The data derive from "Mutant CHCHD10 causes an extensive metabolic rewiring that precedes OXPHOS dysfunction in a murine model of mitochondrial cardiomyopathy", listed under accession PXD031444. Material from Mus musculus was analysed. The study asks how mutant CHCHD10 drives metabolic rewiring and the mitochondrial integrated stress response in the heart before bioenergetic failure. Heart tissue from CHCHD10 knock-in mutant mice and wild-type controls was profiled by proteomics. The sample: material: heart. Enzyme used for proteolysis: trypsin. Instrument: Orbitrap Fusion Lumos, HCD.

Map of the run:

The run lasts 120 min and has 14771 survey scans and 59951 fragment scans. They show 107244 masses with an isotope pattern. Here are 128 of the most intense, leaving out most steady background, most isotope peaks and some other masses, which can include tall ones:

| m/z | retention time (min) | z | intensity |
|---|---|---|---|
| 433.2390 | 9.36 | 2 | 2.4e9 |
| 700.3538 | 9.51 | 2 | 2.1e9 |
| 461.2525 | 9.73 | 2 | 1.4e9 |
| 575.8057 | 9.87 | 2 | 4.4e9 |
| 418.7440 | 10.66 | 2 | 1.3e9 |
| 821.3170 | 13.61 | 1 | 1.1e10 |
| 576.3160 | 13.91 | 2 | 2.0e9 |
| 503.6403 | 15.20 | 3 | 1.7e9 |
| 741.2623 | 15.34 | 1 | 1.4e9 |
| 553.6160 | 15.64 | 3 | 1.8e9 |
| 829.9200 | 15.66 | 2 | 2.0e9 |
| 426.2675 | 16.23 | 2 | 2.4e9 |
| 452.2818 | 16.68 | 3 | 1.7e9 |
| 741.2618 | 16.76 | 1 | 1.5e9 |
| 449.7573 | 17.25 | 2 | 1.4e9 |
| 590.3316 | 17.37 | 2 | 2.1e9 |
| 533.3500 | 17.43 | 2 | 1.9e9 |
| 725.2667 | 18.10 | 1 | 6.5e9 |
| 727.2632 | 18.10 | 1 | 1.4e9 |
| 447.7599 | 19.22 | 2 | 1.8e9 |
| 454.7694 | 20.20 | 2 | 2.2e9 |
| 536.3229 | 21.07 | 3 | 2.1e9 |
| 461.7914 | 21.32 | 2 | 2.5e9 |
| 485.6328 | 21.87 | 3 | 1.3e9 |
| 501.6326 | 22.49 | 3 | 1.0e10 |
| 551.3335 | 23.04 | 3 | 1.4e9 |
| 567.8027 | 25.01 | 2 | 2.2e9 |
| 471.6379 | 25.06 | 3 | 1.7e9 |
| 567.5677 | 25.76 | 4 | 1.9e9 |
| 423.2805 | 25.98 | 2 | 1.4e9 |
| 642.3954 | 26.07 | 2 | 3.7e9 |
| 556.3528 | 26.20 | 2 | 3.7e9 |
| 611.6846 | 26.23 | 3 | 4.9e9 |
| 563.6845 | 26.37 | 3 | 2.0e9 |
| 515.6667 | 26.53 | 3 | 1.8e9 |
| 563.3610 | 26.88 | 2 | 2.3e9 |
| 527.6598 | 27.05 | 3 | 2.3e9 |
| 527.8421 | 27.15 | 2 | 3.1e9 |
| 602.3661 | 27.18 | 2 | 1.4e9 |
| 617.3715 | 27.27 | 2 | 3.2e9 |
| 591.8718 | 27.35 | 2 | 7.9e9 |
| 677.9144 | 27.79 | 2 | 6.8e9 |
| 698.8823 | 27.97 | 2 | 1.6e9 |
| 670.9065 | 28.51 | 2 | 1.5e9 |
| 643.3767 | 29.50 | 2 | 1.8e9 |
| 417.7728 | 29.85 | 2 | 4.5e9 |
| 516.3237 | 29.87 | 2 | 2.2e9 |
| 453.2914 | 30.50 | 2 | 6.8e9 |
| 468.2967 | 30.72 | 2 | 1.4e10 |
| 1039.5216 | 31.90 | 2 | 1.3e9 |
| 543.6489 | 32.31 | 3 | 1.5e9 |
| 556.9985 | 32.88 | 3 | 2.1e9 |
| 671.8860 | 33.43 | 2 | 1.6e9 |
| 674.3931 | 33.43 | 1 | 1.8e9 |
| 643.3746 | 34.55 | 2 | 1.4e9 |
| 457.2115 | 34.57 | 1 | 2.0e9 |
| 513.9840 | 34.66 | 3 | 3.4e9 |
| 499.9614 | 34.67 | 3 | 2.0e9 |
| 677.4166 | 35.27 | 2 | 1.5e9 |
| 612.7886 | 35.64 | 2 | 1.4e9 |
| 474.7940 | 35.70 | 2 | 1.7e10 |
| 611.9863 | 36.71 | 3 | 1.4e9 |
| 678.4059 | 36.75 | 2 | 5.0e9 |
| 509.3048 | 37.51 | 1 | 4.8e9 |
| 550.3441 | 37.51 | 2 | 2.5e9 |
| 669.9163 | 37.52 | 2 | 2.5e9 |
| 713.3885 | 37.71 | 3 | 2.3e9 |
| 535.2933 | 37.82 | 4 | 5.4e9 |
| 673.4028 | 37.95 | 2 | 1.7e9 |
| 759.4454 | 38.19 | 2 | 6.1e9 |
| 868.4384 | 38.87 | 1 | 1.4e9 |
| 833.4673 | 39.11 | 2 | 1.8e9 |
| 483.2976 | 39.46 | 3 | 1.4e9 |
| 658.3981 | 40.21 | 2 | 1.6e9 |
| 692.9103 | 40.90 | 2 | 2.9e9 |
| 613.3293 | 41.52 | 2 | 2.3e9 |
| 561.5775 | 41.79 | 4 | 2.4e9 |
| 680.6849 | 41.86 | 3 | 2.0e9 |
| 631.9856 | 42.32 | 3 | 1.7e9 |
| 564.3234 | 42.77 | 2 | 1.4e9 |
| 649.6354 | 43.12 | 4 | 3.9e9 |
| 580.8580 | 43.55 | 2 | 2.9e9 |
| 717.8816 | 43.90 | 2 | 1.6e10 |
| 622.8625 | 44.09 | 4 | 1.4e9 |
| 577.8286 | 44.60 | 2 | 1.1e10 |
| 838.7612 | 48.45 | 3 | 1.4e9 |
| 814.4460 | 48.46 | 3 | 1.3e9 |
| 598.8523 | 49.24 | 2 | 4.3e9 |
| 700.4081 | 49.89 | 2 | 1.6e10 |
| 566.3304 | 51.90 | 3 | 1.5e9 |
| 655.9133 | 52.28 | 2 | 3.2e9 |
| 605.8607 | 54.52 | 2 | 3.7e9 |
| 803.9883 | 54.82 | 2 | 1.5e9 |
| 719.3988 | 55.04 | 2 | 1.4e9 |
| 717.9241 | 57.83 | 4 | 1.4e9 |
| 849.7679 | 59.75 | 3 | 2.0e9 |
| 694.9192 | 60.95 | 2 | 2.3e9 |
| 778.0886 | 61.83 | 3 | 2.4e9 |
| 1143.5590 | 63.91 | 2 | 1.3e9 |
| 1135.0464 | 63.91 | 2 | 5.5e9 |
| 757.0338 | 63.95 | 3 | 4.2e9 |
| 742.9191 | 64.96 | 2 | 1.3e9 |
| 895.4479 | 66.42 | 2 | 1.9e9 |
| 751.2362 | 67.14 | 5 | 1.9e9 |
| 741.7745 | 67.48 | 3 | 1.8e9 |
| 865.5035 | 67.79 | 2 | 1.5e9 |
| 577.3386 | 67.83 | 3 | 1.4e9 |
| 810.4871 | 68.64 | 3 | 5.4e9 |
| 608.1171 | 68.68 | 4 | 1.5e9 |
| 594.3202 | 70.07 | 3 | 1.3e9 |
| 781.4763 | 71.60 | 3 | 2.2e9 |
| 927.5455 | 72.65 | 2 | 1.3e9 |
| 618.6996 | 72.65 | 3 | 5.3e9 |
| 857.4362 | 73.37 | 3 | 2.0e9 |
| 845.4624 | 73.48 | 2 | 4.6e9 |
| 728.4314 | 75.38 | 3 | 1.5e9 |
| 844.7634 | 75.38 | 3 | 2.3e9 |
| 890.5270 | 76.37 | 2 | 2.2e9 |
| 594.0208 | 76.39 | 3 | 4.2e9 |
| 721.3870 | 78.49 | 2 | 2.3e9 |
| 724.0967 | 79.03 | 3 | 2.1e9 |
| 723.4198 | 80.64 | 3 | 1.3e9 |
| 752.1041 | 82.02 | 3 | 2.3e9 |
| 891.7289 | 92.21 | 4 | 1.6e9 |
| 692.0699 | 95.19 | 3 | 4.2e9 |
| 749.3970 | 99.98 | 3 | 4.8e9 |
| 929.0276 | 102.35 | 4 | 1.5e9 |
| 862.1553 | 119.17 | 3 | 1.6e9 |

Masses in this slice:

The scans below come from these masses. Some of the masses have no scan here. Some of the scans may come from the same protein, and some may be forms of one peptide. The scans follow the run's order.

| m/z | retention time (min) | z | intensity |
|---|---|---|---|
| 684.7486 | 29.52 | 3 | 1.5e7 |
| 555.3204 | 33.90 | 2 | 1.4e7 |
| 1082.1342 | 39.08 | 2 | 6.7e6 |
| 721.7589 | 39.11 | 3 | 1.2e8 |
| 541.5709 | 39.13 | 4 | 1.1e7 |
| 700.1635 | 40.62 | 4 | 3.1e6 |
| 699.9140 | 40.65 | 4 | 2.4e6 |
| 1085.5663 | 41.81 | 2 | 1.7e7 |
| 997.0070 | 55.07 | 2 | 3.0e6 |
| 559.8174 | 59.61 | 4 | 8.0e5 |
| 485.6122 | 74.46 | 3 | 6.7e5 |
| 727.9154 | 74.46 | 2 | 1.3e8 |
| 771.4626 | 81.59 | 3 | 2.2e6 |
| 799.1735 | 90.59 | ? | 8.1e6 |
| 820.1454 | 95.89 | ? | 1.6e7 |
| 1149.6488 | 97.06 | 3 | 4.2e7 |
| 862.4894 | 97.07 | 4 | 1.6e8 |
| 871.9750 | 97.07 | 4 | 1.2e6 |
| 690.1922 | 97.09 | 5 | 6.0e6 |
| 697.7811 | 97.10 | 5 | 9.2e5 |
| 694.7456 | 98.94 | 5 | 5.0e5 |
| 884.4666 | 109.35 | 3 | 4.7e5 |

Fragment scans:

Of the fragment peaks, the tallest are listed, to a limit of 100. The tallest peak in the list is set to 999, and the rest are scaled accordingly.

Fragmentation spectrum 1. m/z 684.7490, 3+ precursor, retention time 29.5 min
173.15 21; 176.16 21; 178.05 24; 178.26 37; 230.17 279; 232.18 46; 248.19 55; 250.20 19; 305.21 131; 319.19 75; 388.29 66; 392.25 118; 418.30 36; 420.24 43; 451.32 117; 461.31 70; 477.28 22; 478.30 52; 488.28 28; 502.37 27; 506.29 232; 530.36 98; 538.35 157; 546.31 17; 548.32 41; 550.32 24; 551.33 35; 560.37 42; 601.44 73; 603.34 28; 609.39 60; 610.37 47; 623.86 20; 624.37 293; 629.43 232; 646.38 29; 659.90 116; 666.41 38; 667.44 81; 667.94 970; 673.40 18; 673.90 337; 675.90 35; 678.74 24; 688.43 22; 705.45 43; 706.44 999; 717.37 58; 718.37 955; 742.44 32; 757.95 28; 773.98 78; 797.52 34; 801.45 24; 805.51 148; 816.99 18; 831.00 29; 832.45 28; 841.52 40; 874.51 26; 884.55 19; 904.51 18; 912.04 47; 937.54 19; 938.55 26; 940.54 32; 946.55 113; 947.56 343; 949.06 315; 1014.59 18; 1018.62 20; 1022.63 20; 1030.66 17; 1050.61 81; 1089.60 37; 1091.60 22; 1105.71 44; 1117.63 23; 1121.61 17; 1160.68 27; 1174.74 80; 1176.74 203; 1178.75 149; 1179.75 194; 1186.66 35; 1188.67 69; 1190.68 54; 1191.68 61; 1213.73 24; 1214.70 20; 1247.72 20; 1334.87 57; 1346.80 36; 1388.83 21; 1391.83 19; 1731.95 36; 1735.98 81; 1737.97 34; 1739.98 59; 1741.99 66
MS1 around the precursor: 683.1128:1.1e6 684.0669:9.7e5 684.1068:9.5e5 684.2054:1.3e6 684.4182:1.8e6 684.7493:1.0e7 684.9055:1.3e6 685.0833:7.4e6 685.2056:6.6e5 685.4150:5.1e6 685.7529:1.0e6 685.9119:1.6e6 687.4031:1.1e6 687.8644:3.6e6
Identified fragments: 451.32 is y1, 538.35 is y2, 609.39 is y3, 706.44 is y4, 805.51 is y5, 1334.87 is y7, 667.94 is y7++, 773.98 is y9++, 831.00 is y10++, 392.25 is b1, 506.29 is b2, 603.34 is b3, 718.37 is b4, 1247.72 is b6, 624.37 is b6++, 1346.80 is b7, 673.90 is b7++, 757.95 is b9++, 801.45 is b10++, 688.43 is y4-H2O, 488.28 is b2-H2O, 478.30 is a2, 678.74 is prec-H2O+++, 502.37 is internal-PK[TMTpro]-CO, 530.36 is internal-PK[TMTpro], 629.43 is internal-PK[TMTpro]V, 742.44 is internal-PDPK[TMTpro], 797.52 is internal-PK[TMTpro]VPA, 841.52 is internal-PDPK[TMTpro]V, 884.55 is internal-PK[TMTpro]VPAS, 305.21 is cleaved tag
Candidates:
- [TMTpro]-SNPDPK[TMTpro]VPASK[TMTpro], 99%
Protein: Medium-chain specific acyl-CoA dehydrogenase, mitochondrial (Acadm, P45952)

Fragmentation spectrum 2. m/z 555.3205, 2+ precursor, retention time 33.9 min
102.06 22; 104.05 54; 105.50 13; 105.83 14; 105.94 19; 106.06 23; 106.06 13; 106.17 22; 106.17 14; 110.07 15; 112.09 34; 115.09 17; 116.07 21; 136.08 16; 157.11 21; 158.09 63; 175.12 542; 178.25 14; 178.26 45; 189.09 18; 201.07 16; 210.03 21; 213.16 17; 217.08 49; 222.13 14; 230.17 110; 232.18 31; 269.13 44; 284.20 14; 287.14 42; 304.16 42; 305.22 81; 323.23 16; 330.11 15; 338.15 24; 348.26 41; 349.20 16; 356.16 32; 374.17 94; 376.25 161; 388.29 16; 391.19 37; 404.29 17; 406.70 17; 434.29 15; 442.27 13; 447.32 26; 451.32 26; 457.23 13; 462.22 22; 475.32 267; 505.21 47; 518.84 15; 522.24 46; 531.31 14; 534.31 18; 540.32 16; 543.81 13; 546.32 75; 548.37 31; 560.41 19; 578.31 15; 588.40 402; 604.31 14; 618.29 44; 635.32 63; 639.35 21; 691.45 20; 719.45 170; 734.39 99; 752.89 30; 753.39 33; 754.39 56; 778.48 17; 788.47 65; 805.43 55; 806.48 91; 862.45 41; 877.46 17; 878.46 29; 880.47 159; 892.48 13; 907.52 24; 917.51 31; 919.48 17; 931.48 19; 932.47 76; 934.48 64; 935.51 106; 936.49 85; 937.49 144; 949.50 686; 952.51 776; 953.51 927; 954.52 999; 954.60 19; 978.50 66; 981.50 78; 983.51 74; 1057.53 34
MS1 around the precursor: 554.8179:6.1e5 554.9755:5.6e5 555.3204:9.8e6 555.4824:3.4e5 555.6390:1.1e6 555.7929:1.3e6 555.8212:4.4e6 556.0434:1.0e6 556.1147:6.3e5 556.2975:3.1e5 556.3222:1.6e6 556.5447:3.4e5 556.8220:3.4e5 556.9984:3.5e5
Identified fragments: 175.12 is y1, 304.16 is y2, 391.19 is y3, 522.24 is y4, 635.32 is y5, 734.39 is y6, 376.25 is b1, 475.32 is b2, 588.40 is b3, 719.45 is b4, 806.48 is b5, 157.11 is y1-H2O, 158.09 is y1-NH3, 287.14 is y2-NH3, 374.17 is y3-NH3, 505.21 is y4-NH3, 618.29 is y5-NH3, 788.47 is b5-H2O, 917.51 is b6-H2O, 348.26 is a1, 447.32 is a2, 560.41 is a3, 691.45 is a4, 778.48 is a5, 546.32 is prec-H2O++, 102.06 is imm(E), 104.05 is imm(M), 112.09 is imm(R-NH3), 305.22 is cleaved tag
Candidates:
- [TMTpro]-AVLMSER, 99%
Protein: Clustered mitochondria protein homolog (Cluh, Q5SW19)

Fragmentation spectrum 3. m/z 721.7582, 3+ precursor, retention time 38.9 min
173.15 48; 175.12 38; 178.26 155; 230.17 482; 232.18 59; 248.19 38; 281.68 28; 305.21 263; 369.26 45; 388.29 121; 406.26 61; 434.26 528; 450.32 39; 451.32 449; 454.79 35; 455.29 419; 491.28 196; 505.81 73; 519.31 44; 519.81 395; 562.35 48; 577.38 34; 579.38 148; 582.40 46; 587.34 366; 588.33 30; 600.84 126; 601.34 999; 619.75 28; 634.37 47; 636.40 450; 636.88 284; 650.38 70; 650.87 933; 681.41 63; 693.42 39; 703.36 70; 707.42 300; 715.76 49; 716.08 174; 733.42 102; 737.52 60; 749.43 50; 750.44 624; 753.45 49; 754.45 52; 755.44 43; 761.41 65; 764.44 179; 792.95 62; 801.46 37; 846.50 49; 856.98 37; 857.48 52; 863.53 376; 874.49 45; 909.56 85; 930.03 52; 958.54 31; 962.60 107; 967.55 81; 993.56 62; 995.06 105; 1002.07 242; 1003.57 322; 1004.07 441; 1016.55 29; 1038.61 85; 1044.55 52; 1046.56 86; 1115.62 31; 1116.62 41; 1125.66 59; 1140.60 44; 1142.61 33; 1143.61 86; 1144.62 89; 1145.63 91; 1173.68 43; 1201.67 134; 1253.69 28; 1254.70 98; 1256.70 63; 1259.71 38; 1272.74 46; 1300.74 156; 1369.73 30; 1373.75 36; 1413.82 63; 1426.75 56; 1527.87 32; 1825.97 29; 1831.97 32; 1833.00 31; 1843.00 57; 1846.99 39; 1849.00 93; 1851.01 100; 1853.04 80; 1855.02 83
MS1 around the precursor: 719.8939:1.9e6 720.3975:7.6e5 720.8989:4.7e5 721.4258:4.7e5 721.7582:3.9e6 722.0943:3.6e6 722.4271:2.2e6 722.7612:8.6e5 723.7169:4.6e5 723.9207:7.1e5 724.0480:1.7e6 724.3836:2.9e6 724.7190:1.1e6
Identified fragments: 451.32 is y1, 579.38 is y2, 636.40 is y3, 750.44 is y4, 863.53 is y5, 962.60 is y6, 1125.66 is y7, 1254.70 is y8, 1369.73 is y9, 1426.75 is y10, 737.52 is b1, 369.26 is b1++, 909.56 is b3, 455.29 is b3++, 1038.61 is b4, 519.81 is b4++, 1201.67 is b5, 601.34 is b5++, 1300.74 is b6, 650.87 is b6++, 1413.82 is b7, 707.42 is b7++, 1527.87 is b8, 764.44 is b8++, 792.95 is b9++, 856.98 is b10++, 562.35 is y2-NH3, 281.68 is y2-NH3++, 733.42 is y4-NH3, 846.50 is y5-NH3, 1173.68 is a5, 1272.74 is a6, 715.76 is prec-H2O+++, 716.08 is prec-NH3+++, 305.21 is cleaved tag, 857.48 is b10++ isotope
Candidates:
- [TMTpro]-K[TMTpro]GDEYVINGQK[TMTpro], 99%
Protein: Medium-chain specific acyl-CoA dehydrogenase, mitochondrial (Acadm, P45952)

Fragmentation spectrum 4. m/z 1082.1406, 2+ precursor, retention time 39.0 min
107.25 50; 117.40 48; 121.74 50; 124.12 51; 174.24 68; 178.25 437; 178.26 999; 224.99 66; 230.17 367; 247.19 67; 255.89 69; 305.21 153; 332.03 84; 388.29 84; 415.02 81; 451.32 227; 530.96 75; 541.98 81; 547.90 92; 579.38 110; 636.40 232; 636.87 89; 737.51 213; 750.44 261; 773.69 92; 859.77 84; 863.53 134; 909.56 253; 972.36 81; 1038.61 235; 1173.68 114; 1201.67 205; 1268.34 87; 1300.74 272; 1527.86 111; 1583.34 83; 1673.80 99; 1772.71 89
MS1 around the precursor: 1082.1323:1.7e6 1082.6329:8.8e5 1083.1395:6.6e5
The same neutral mass as scan 3, at another charge and at about the same time. The peaks in common include scan 3's b5, b6, b8, y1, y2, y3, y4 and y5.
Identified fragments: 451.32 is y1, 579.38 is y2, 636.40 is y3, 750.44 is y4, 863.53 is y5, 737.51 is b1, 909.56 is b3, 1038.61 is b4, 1201.67 is b5, 1300.74 is b6, 1527.86 is b8, 1173.68 is a5, 305.21 is cleaved tag
Candidates:
- [TMTpro]-K[TMTpro]GDEYVINGQK[TMTpro], 90%
Protein: Medium-chain specific acyl-CoA dehydrogenase, mitochondrial (Acadm, P45952)

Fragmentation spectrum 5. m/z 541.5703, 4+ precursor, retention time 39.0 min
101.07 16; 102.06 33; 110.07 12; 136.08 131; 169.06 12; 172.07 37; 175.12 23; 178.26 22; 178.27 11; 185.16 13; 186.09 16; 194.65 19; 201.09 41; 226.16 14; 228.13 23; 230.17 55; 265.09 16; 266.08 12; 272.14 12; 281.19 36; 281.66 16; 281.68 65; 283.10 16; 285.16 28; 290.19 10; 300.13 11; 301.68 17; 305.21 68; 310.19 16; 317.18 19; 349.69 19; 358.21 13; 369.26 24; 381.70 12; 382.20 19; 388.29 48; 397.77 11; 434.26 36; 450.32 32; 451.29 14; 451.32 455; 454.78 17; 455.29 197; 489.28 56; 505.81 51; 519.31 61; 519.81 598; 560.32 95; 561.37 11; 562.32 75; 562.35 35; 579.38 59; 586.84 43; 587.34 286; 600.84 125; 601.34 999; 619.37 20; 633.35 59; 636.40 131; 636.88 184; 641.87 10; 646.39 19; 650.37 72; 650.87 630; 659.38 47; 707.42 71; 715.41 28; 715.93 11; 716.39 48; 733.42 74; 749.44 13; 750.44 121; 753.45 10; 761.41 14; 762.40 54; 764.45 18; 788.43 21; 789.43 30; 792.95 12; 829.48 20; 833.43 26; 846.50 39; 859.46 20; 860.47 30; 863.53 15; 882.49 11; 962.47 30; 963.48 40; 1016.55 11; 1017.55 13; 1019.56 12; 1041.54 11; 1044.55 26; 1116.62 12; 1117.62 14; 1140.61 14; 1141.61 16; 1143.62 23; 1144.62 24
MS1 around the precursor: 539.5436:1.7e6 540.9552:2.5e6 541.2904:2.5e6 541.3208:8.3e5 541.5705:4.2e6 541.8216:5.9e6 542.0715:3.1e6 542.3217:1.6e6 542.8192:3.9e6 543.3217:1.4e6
Same neutral mass as scan 3, at another charge and at about the same time. Recurring here: that scan's b6++, b7++, b9++, y1, y2, y3, y4 and y5.
Identified fragments: 451.32 is y1, 226.16 is y1++, 579.38 is y2, 290.19 is y2++, 636.40 is y3, 750.44 is y4, 863.53 is y5, 369.26 is b1++, 397.77 is b2++, 455.29 is b3++, 519.81 is b4++, 601.34 is b5++, 650.87 is b6++, 707.42 is b7++, 792.95 is b9++, 561.37 is y2-H2O, 562.35 is y2-NH3, 281.68 is y2-NH3++, 619.37 is y3-NH3, 310.19 is y3-NH3++, 733.42 is y4-NH3, 846.50 is y5-NH3, 641.87 is b6-H2O++, 172.07 is internal-NG, 186.09 is internal-GQ, 228.13 is internal-IN, 285.16 is internal-ING, 300.13 is internal-NGQ, 101.07 is imm(Q), 102.06 is imm(E), 136.08 is imm(Y), 305.21 is cleaved tag
Candidates:
- [TMTpro]-K[TMTpro]GDEYVINGQK[TMTpro], 99%
Protein: Medium-chain specific acyl-CoA dehydrogenase, mitochondrial (Acadm, P45952)

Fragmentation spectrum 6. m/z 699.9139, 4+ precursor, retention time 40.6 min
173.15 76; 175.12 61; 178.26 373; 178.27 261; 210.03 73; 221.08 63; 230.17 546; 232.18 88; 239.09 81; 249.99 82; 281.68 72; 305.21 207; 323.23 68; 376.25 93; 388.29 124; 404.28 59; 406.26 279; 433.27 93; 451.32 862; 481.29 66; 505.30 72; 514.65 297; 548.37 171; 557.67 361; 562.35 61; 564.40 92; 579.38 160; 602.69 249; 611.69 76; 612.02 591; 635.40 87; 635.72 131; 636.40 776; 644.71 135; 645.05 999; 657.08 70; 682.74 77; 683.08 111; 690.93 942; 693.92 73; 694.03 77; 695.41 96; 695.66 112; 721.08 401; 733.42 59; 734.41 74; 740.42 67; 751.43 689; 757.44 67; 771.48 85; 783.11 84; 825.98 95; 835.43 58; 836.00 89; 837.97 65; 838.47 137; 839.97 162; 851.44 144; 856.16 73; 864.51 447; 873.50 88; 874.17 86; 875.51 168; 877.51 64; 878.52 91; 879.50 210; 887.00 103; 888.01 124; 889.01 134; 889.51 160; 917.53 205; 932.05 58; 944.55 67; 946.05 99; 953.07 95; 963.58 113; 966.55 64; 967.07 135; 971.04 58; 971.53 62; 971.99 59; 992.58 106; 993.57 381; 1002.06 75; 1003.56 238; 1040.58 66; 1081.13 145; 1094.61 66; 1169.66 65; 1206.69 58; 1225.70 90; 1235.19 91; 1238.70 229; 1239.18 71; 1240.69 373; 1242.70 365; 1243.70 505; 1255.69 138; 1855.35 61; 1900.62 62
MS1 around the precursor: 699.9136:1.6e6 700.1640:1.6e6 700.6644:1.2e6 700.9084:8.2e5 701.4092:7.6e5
Relative to scan 4, this peptide measures about 633.36 Da heavier. The peaks in common include that scan's y1, y2 and y3.
Identified fragments: 451.32 is y1, 579.38 is y2, 636.40 is y3, 751.43 is y4, 864.51 is y5, 963.58 is y6, 1255.69 is y8, 376.25 is b1, 505.30 is b2, 771.48 is b6++, 514.65 is b6+++, 836.00 is b7++, 557.67 is b7+++, 917.53 is b8++, 612.02 is b8+++, 967.07 is b9++, 645.05 is b9+++, 682.74 is b10+++, 1081.13 is b11++, 721.08 is b11+++, 562.35 is y2-NH3, 281.68 is y2-NH3++, 733.42 is y4-H2O, 695.41 is prec-H2O++++, 695.66 is prec-NH3++++, 305.21 is cleaved tag, 683.08 is b10+++ isotope
Candidates:
- [TMTpro]-AEK[TMTpro]K[TMTpro]GDEYVIN[Deamidated]GQK[TMTpro], 99%
Protein: Medium-chain specific acyl-CoA dehydrogenase, mitochondrial (Acadm, P45952)

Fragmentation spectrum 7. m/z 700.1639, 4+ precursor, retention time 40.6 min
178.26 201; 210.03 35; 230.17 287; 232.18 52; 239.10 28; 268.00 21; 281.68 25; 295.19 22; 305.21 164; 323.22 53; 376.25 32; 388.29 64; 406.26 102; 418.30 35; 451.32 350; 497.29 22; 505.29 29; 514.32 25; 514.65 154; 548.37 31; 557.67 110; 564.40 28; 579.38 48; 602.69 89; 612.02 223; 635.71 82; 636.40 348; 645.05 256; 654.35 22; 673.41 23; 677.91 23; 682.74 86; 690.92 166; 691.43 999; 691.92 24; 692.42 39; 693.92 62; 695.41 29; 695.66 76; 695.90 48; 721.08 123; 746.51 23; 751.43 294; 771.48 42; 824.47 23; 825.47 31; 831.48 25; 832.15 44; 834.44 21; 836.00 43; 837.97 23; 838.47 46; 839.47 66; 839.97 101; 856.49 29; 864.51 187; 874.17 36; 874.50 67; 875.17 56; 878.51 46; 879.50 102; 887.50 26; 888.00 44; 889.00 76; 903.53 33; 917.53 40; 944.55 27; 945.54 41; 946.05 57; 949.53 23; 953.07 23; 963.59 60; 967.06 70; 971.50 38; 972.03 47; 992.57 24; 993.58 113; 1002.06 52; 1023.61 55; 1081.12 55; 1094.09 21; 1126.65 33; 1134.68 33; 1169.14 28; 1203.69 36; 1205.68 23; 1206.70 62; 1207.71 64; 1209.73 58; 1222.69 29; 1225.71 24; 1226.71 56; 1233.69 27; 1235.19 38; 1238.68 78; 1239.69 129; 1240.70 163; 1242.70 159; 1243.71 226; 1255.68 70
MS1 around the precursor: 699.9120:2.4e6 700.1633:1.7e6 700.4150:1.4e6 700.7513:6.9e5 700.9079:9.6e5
Identified fragments: 451.32 is y1, 579.38 is y2, 636.40 is y3, 751.43 is y4, 864.51 is y5, 1126.65 is y7, 1255.68 is y8, 376.25 is b1, 505.29 is b2, 771.48 is b6++, 514.65 is b6+++, 836.00 is b7++, 557.67 is b7+++, 917.53 is b8++, 612.02 is b8+++, 967.06 is b9++, 645.05 is b9+++, 1023.61 is b10++, 682.74 is b10+++, 1081.12 is b11++, 721.08 is b11+++, 281.68 is y2-NH3++, 695.41 is prec-H2O++++, 695.66 is prec-NH3++++, 305.21 is cleaved tag
Candidates:
- [TMTpro]-AEK[TMTpro]K[TMTpro]GDEYVIN[Deamidated]GQK[TMTpro] as its M+1 isotope, 90%
Protein: Medium-chain specific acyl-CoA dehydrogenase, mitochondrial (Acadm, P45952)

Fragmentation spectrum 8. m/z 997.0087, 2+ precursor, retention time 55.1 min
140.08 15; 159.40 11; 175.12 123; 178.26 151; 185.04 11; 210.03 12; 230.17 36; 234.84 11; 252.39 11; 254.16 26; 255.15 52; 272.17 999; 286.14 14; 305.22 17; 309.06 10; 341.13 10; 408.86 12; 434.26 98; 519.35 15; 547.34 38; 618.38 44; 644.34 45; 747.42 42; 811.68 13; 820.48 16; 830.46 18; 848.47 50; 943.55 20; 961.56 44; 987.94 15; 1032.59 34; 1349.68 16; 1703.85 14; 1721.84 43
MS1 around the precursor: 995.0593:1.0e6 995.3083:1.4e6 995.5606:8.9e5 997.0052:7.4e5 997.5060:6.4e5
Identified fragments: 175.12 is y1, 272.17 is y2, 644.34 is y6, 434.26 is b1, 547.34 is b2, 618.38 is b3, 747.42 is b4, 848.47 is b5, 961.56 is b6, 1032.59 is b7, 1349.68 is b10, 1721.84 is b14, 254.16 is y2-H2O, 255.15 is y2-NH3, 830.46 is b5-H2O, 943.55 is b6-H2O, 519.35 is a2, 820.48 is a5, 305.22 is cleaved tag
Candidates:
- [TMTpro]-ELAETIASDDGTVDPR, 99%
Protein: Clustered mitochondria protein homolog (Cluh, Q5SW19)

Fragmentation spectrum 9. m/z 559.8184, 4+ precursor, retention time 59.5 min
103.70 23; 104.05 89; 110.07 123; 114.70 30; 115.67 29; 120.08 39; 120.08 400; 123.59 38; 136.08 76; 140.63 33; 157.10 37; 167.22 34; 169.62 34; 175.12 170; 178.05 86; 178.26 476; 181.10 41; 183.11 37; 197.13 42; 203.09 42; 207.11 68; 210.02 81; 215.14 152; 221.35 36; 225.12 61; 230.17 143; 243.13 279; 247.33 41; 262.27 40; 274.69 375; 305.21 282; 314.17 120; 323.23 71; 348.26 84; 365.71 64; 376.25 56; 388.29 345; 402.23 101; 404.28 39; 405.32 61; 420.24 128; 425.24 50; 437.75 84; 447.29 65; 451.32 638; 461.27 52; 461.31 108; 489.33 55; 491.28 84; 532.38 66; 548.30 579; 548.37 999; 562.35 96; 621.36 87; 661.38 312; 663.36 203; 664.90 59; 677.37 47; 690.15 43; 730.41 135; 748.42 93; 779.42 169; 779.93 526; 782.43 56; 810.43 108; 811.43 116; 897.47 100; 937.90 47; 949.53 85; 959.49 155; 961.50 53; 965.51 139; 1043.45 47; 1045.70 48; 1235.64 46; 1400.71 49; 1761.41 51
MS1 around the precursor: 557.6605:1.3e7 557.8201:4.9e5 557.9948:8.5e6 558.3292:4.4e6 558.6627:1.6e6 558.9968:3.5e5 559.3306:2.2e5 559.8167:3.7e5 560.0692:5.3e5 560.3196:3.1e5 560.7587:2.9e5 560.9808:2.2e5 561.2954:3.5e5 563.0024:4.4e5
Identified fragments: 451.32 is y1, 548.37 is y2, 274.69 is y2++, 420.24 is b1, 491.28 is b2, 548.30 is b3, 661.38 is b4, 748.42 is b5, 779.42 is b9++, 779.93 is y8-NH3++, 730.41 is b5-H2O, 663.36 is internal-K[TMTpro]DD, 810.43 is internal-FK[TMTpro]DD, 104.05 is imm(M), 120.08 is imm(F), 305.21 is cleaved tag
Candidates:
- [TMTpro]-DAGLSFK[TMTpro]DDMPK[TMTpro], 99%
Protein: Pre-mRNA-splicing factor RBM22 (Rbm22, Q8BHS3)

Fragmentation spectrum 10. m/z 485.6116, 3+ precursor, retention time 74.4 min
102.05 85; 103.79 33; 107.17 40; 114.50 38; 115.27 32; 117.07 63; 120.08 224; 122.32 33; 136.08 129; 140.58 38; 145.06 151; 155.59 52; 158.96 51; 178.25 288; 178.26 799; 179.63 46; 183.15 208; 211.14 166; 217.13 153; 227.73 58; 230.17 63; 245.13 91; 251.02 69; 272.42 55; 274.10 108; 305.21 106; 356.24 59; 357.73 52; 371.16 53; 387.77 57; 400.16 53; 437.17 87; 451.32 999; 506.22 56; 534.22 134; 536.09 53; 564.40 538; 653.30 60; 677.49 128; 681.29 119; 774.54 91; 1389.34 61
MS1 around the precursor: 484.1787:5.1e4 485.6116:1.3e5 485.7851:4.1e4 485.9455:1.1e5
Identified fragments: 451.32 is y1, 564.40 is y2, 677.49 is y3, 774.54 is y4, 387.77 is y4++, 145.06 is b2, 274.10 is b3, 437.17 is b4, 534.22 is b5, 681.29 is b6, 117.07 is a2, 506.22 is a5, 653.30 is a6, 183.15 is internal-PL-CO, 211.14 is internal-PL, 217.13 is internal-PF-CO, 245.13 is internal-PF, 102.05 is imm(E), 120.08 is imm(F), 136.08 is imm(Y), 305.21 is cleaved tag
Candidates:
- SGEYPFPLIK[TMTpro], 99%
Protein: Medium-chain specific acyl-CoA dehydrogenase, mitochondrial (Acadm, P45952)

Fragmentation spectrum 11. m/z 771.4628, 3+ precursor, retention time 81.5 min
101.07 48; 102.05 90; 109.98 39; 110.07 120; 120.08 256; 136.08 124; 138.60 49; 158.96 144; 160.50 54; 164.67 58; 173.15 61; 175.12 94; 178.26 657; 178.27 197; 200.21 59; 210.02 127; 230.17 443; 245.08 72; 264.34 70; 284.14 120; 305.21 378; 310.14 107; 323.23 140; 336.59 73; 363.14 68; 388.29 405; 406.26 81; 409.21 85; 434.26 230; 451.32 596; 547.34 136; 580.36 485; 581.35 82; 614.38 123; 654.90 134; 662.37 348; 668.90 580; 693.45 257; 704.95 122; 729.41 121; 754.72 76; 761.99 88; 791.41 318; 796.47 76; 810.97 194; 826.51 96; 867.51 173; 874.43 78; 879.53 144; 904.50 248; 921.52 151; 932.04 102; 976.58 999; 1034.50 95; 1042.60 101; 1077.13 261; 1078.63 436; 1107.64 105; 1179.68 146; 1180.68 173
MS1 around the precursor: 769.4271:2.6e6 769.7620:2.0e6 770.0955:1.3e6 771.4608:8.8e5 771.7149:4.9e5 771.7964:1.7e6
Identified fragments: 451.32 is y1, 580.36 is y2, 693.45 is y3, 879.53 is y4, 976.58 is y5, 704.95 is y6++, 434.26 is b1, 547.34 is b2, 662.37 is b3, 791.41 is b4, 904.50 is b5, 668.90 is b6++, 406.26 is a1, 102.05 is imm(E), 305.21 is cleaved tag
Candidates:
- [TMTpro]-ELDELK[TMTpro]PWIEK[TMTpro], 99%
Protein: U4/U6 small nuclear ribonucleoprotein Prp3 (Prpf3, Q922U1)

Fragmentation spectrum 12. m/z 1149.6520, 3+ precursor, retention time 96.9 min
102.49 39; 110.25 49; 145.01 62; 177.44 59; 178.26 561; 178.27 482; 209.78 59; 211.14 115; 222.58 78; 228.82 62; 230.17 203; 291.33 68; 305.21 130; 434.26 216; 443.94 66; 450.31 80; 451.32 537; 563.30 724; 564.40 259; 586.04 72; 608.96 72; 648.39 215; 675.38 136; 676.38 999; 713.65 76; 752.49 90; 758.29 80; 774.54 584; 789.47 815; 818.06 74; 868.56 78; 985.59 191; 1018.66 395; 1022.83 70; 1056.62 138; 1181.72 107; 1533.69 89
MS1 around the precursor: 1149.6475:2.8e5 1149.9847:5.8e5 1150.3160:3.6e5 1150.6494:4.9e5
Against scan 10, this peptide measures about 1992.12 Da heavier. The peaks in common include that scan's y1, y2 and y4.
Identified fragments: 451.32 is y1, 564.40 is y2, 774.54 is y4, 1018.66 is y6, 1181.72 is y7, 434.26 is b1, 563.30 is b2, 676.38 is b3, 789.47 is b4, 985.59 is b6, 1056.62 is b7, 648.39 is a3, 211.14 is internal-IP, 305.21 is cleaved tag
Candidates:
- [TMTpro]-EEIIPVAPEYDK[TMTpro]SGEYPFPLIK[TMTpro], 99%
Protein: Medium-chain specific acyl-CoA dehydrogenase, mitochondrial (Acadm, P45952)

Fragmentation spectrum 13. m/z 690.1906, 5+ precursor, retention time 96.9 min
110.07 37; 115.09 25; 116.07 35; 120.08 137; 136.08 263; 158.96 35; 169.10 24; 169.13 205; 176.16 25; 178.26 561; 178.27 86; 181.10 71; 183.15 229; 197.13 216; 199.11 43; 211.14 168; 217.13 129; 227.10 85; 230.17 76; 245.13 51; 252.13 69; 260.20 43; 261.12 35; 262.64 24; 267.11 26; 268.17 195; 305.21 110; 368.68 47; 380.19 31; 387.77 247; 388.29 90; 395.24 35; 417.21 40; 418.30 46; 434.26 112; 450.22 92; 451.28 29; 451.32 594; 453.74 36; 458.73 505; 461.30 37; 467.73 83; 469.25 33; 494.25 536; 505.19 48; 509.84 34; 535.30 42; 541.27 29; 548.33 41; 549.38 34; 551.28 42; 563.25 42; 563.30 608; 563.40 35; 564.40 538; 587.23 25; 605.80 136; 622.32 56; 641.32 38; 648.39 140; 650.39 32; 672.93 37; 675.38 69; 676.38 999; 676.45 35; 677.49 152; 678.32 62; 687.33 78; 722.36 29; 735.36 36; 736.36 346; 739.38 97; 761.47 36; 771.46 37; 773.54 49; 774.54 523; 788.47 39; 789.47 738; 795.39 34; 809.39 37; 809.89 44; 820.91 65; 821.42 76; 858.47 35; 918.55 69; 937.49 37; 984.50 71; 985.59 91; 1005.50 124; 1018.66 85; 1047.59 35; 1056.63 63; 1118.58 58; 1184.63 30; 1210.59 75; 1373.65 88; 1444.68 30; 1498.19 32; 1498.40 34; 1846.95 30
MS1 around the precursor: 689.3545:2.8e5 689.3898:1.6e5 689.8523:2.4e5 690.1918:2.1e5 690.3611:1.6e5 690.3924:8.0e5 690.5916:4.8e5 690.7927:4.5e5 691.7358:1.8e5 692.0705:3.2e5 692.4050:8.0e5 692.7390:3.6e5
Same neutral mass as scan 12, in a different charge state and at about the same time. Recurring here: that scan's b3, b4, b6, b7, y1, y2, y4 and y6.
Identified fragments: 451.32 is y1, 564.40 is y2, 677.49 is y3, 774.54 is y4, 387.77 is y4++, 461.30 is y5++, 1018.66 is y6, 509.84 is y6++, 434.26 is b1, 563.30 is b2, 676.38 is b3, 789.47 is b4, 985.59 is b6, 1056.63 is b7, 771.46 is b4-H2O, 535.30 is a2, 648.39 is a3, 761.47 is a4, 169.10 is internal-AP, 169.13 is internal-PV-CO, 183.15 is internal-IP-CO, 197.13 is internal-PV, 199.11 is internal-PE-CO, 211.14 is internal-IP, 217.13 is internal-PF-CO, 227.10 is internal-PE, 245.13 is internal-PF, 261.12 is internal-YP, 268.17 is internal-PVA, 505.19 is internal-PEYD, 548.33 is internal-DK[TMTpro], 937.49 is internal-PEYDK[TMTpro], 120.08 is imm(F), 136.08 is imm(Y), 305.21 is cleaved tag
Candidates:
- [TMTpro]-EEIIPVAPEYDK[TMTpro]SGEYPFPLIK[TMTpro], 99%
Protein: Medium-chain specific acyl-CoA dehydrogenase, mitochondrial (Acadm, P45952)

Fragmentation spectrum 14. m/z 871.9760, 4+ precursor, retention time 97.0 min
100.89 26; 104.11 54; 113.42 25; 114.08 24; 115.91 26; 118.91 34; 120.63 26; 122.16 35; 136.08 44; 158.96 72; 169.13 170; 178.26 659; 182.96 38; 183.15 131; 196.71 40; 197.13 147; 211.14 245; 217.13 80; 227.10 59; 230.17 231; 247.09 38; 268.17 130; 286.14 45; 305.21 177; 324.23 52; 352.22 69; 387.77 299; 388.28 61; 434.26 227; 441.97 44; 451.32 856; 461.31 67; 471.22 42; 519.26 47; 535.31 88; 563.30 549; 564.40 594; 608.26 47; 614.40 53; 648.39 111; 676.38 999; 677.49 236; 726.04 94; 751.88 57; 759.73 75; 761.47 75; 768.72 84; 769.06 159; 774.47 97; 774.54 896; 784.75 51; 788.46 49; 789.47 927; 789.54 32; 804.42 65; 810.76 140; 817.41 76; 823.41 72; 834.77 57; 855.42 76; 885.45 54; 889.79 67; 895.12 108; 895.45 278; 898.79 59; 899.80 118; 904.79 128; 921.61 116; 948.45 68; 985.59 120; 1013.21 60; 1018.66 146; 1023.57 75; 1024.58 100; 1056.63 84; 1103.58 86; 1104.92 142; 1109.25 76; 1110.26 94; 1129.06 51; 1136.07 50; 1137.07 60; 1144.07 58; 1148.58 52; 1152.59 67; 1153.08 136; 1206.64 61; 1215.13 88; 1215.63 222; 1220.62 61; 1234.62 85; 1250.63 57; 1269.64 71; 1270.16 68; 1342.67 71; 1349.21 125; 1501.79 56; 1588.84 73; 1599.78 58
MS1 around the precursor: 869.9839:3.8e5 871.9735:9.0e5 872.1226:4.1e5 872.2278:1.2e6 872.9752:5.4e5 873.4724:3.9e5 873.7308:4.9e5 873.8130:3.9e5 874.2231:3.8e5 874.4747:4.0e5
Relative to scan 12, this peptide measures about 37.94 Da heavier. Recurring here: scan 12's b3, b4, b6, b7, y1, y2, y4 and y6.
Identified fragments: 451.32 is y1, 564.40 is y2, 677.49 is y3, 774.54 is y4, 387.77 is y4++, 921.61 is y5, 461.31 is y5++, 1018.66 is y6, 1215.13 is y15++, 434.26 is b1, 563.30 is b2, 676.38 is b3, 789.47 is b4, 985.59 is b6, 1056.63 is b7, 1152.59 is b15++, 1144.07 is b15-NH3++, 535.31 is a2, 648.39 is a3, 761.47 is a4, 169.13 is internal-PV-CO, 183.15 is internal-IP-CO, 197.13 is internal-PV, 211.14 is internal-IP, 268.17 is internal-PVA, 324.23 is internal-IIP, 136.08 is imm(Y), 305.21 is cleaved tag, 1215.63 is y15++ isotope
Candidates:
- [TMTpro]-EEIIPVAPEYDK[TMTpro]SGEYPFPLIK[TMTpro] and a calcium ion in place of two protons (+37.947 Da), position not fixed by the fragments, 90%
Protein: Medium-chain specific acyl-CoA dehydrogenase, mitochondrial (Acadm, P45952)

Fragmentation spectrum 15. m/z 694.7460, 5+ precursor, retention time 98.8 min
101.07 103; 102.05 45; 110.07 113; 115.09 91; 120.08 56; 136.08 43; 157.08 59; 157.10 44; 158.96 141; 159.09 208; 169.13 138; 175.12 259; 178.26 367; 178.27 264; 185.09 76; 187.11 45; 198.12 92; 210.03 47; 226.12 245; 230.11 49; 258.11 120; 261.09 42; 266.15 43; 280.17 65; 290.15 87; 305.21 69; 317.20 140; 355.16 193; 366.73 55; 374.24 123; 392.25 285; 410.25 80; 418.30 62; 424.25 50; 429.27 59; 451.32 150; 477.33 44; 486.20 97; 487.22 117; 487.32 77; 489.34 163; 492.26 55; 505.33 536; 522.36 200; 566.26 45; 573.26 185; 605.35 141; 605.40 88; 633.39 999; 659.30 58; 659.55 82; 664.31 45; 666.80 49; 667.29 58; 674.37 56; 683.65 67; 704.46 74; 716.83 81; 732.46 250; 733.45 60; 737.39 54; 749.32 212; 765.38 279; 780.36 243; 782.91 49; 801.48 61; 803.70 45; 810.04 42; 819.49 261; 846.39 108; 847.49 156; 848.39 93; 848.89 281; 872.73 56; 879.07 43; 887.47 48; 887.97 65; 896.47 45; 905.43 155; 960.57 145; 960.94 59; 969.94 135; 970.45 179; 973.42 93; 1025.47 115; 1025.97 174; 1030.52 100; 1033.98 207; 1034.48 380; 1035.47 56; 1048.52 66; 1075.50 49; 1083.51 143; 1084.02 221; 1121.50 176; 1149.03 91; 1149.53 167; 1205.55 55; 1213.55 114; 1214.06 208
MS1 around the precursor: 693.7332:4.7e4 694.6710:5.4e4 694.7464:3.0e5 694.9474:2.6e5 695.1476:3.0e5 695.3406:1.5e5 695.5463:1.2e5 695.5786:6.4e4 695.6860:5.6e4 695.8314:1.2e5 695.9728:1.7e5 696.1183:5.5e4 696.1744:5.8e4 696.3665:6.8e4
Identified fragments: 175.12 is y1, 573.26 is y4, 973.42 is y7, 487.22 is y7++, 666.80 is y10++, 780.36 is y12++, 848.89 is y13++, 566.26 is y13+++, 905.43 is y14++, 969.94 is y15++, 1033.98 is y16++, 1083.51 is y17++, 1149.03 is y18++, 1213.55 is y19++, 392.25 is b1, 505.33 is b2, 633.39 is b3, 732.46 is b4, 819.49 is b5, 960.94 is y15-H2O++, 1025.47 is y16-NH3++, 487.32 is b2-H2O, 801.48 is b5-H2O, 477.33 is a2, 605.40 is a3, 704.46 is a4, 355.16 is internal-PQE, 486.20 is internal-PQEM, 101.07 is imm(Q), 102.05 is imm(E), 110.07 is imm(H), 305.21 is cleaved tag, 667.29 is y10++ isotope, 970.45 is y15++ isotope, 1025.97 is y16-NH3++ isotope, 1034.48 is y16++ isotope, 1084.02 is y17++ isotope, 1149.53 is y18++ isotope, 1214.06 is y19++ isotope
Candidates:
- [TMTpro]-SLQVSPQEMVQEIHQVLMDREDTC[Carbamidomethyl]HR, 99%
Protein: Clustered mitochondria protein homolog (Cluh, Q5SW19)

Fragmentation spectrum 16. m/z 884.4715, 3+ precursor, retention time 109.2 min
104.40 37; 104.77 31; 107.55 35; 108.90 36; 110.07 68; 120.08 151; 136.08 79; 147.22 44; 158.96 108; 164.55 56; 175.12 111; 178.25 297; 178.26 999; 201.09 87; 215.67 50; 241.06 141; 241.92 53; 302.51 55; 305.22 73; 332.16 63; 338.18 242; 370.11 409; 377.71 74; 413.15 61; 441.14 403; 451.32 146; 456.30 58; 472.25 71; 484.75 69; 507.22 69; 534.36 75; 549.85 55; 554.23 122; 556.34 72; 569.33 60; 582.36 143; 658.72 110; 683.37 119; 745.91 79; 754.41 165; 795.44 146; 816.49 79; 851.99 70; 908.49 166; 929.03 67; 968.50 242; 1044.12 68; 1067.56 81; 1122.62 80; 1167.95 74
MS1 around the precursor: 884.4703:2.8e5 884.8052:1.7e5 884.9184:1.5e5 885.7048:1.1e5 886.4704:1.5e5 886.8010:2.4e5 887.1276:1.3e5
Identified fragments: 175.12 is y1, 338.18 is y2, 908.49 is y8, 1122.62 is y10, 569.33 is b2, 683.37 is b3, 754.41 is b4, 968.50 is b6, 136.08 is imm(Y), 305.22 is cleaved tag
Candidates:
- [TMTpro]-TYNAVDVEGLYTLGTVVVDYR, 90%
Protein: Clustered mitochondria protein homolog (Cluh, Q5SW19)

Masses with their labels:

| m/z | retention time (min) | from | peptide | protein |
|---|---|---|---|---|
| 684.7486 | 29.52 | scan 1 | [TMTpro]-SNPDPK[TMTpro]VPASK[TMTpro] | Acadm |
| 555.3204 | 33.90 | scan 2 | [TMTpro]-AVLMSER | Cluh |
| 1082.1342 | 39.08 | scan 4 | [TMTpro]-K[TMTpro]GDEYVINGQK[TMTpro] | Acadm |
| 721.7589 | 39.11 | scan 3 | [TMTpro]-K[TMTpro]GDEYVINGQK[TMTpro] | Acadm |
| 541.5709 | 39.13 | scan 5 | [TMTpro]-K[TMTpro]GDEYVINGQK[TMTpro] | Acadm |
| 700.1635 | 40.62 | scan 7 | [TMTpro]-AEK[TMTpro]K[TMTpro]GDEYVIN[Deamidated]GQK[TMTpro] as its M+1 isotope | Acadm |
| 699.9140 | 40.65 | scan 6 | [TMTpro]-AEK[TMTpro]K[TMTpro]GDEYVIN[Deamidated]GQK[TMTpro] | Acadm |
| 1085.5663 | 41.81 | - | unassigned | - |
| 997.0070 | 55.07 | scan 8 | [TMTpro]-ELAETIASDDGTVDPR | Cluh |
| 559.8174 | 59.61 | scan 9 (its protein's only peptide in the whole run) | [TMTpro]-DAGLSFK[TMTpro]DDMPK[TMTpro] | Rbm22 (rests on one peptide) |
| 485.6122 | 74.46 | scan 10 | SGEYPFPLIK[TMTpro] | Acadm |
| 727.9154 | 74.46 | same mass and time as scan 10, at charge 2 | SGEYPFPLIK[TMTpro] | Acadm |
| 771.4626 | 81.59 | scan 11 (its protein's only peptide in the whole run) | [TMTpro]-ELDELK[TMTpro]PWIEK[TMTpro] | Prpf3 (rests on one peptide) |
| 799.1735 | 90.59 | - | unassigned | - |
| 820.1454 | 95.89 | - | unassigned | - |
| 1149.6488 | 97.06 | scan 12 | [TMTpro]-EEIIPVAPEYDK[TMTpro]SGEYPFPLIK[TMTpro] | Acadm |
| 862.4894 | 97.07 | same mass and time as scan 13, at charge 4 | [TMTpro]-EEIIPVAPEYDK[TMTpro]SGEYPFPLIK[TMTpro] | Acadm |
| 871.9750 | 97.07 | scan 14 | [TMTpro]-EEIIPVAPEYDK[TMTpro]SGEYPFPLIK[TMTpro] and a calcium ion in place of two protons (+37.947 Da), position not fixed by the fragments | Acadm |
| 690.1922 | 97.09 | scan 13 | [TMTpro]-EEIIPVAPEYDK[TMTpro]SGEYPFPLIK[TMTpro] | Acadm |
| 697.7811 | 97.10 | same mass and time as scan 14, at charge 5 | [TMTpro]-EEIIPVAPEYDK[TMTpro]SGEYPFPLIK[TMTpro] + a calcium ion in place of two protons (+37.947 Da) (site open) | Acadm |
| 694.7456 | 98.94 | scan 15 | [TMTpro]-SLQVSPQEMVQEIHQVLMDREDTC[Carbamidomethyl]HR | Cluh |
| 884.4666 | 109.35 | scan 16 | [TMTpro]-TYNAVDVEGLYTLGTVVVDYR | Cluh |

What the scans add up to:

- Scans 1, 3, 4, 5, 6, 7, 10, 12, 13 and 14: 5 peptides of Medium-chain specific acyl-CoA dehydrogenase, mitochondrial (Acadm, P45952). These scans cover residues 58-79, 176-189 and 207-217 of its 421 residues.
- Scans 2, 8, 15 and 16: 4 peptides of Clustered mitochondria protein homolog (Cluh, Q5SW19). These scans cover residues 61-86, 458-478, 680-695 and 1048-1054 of its 1315 residues.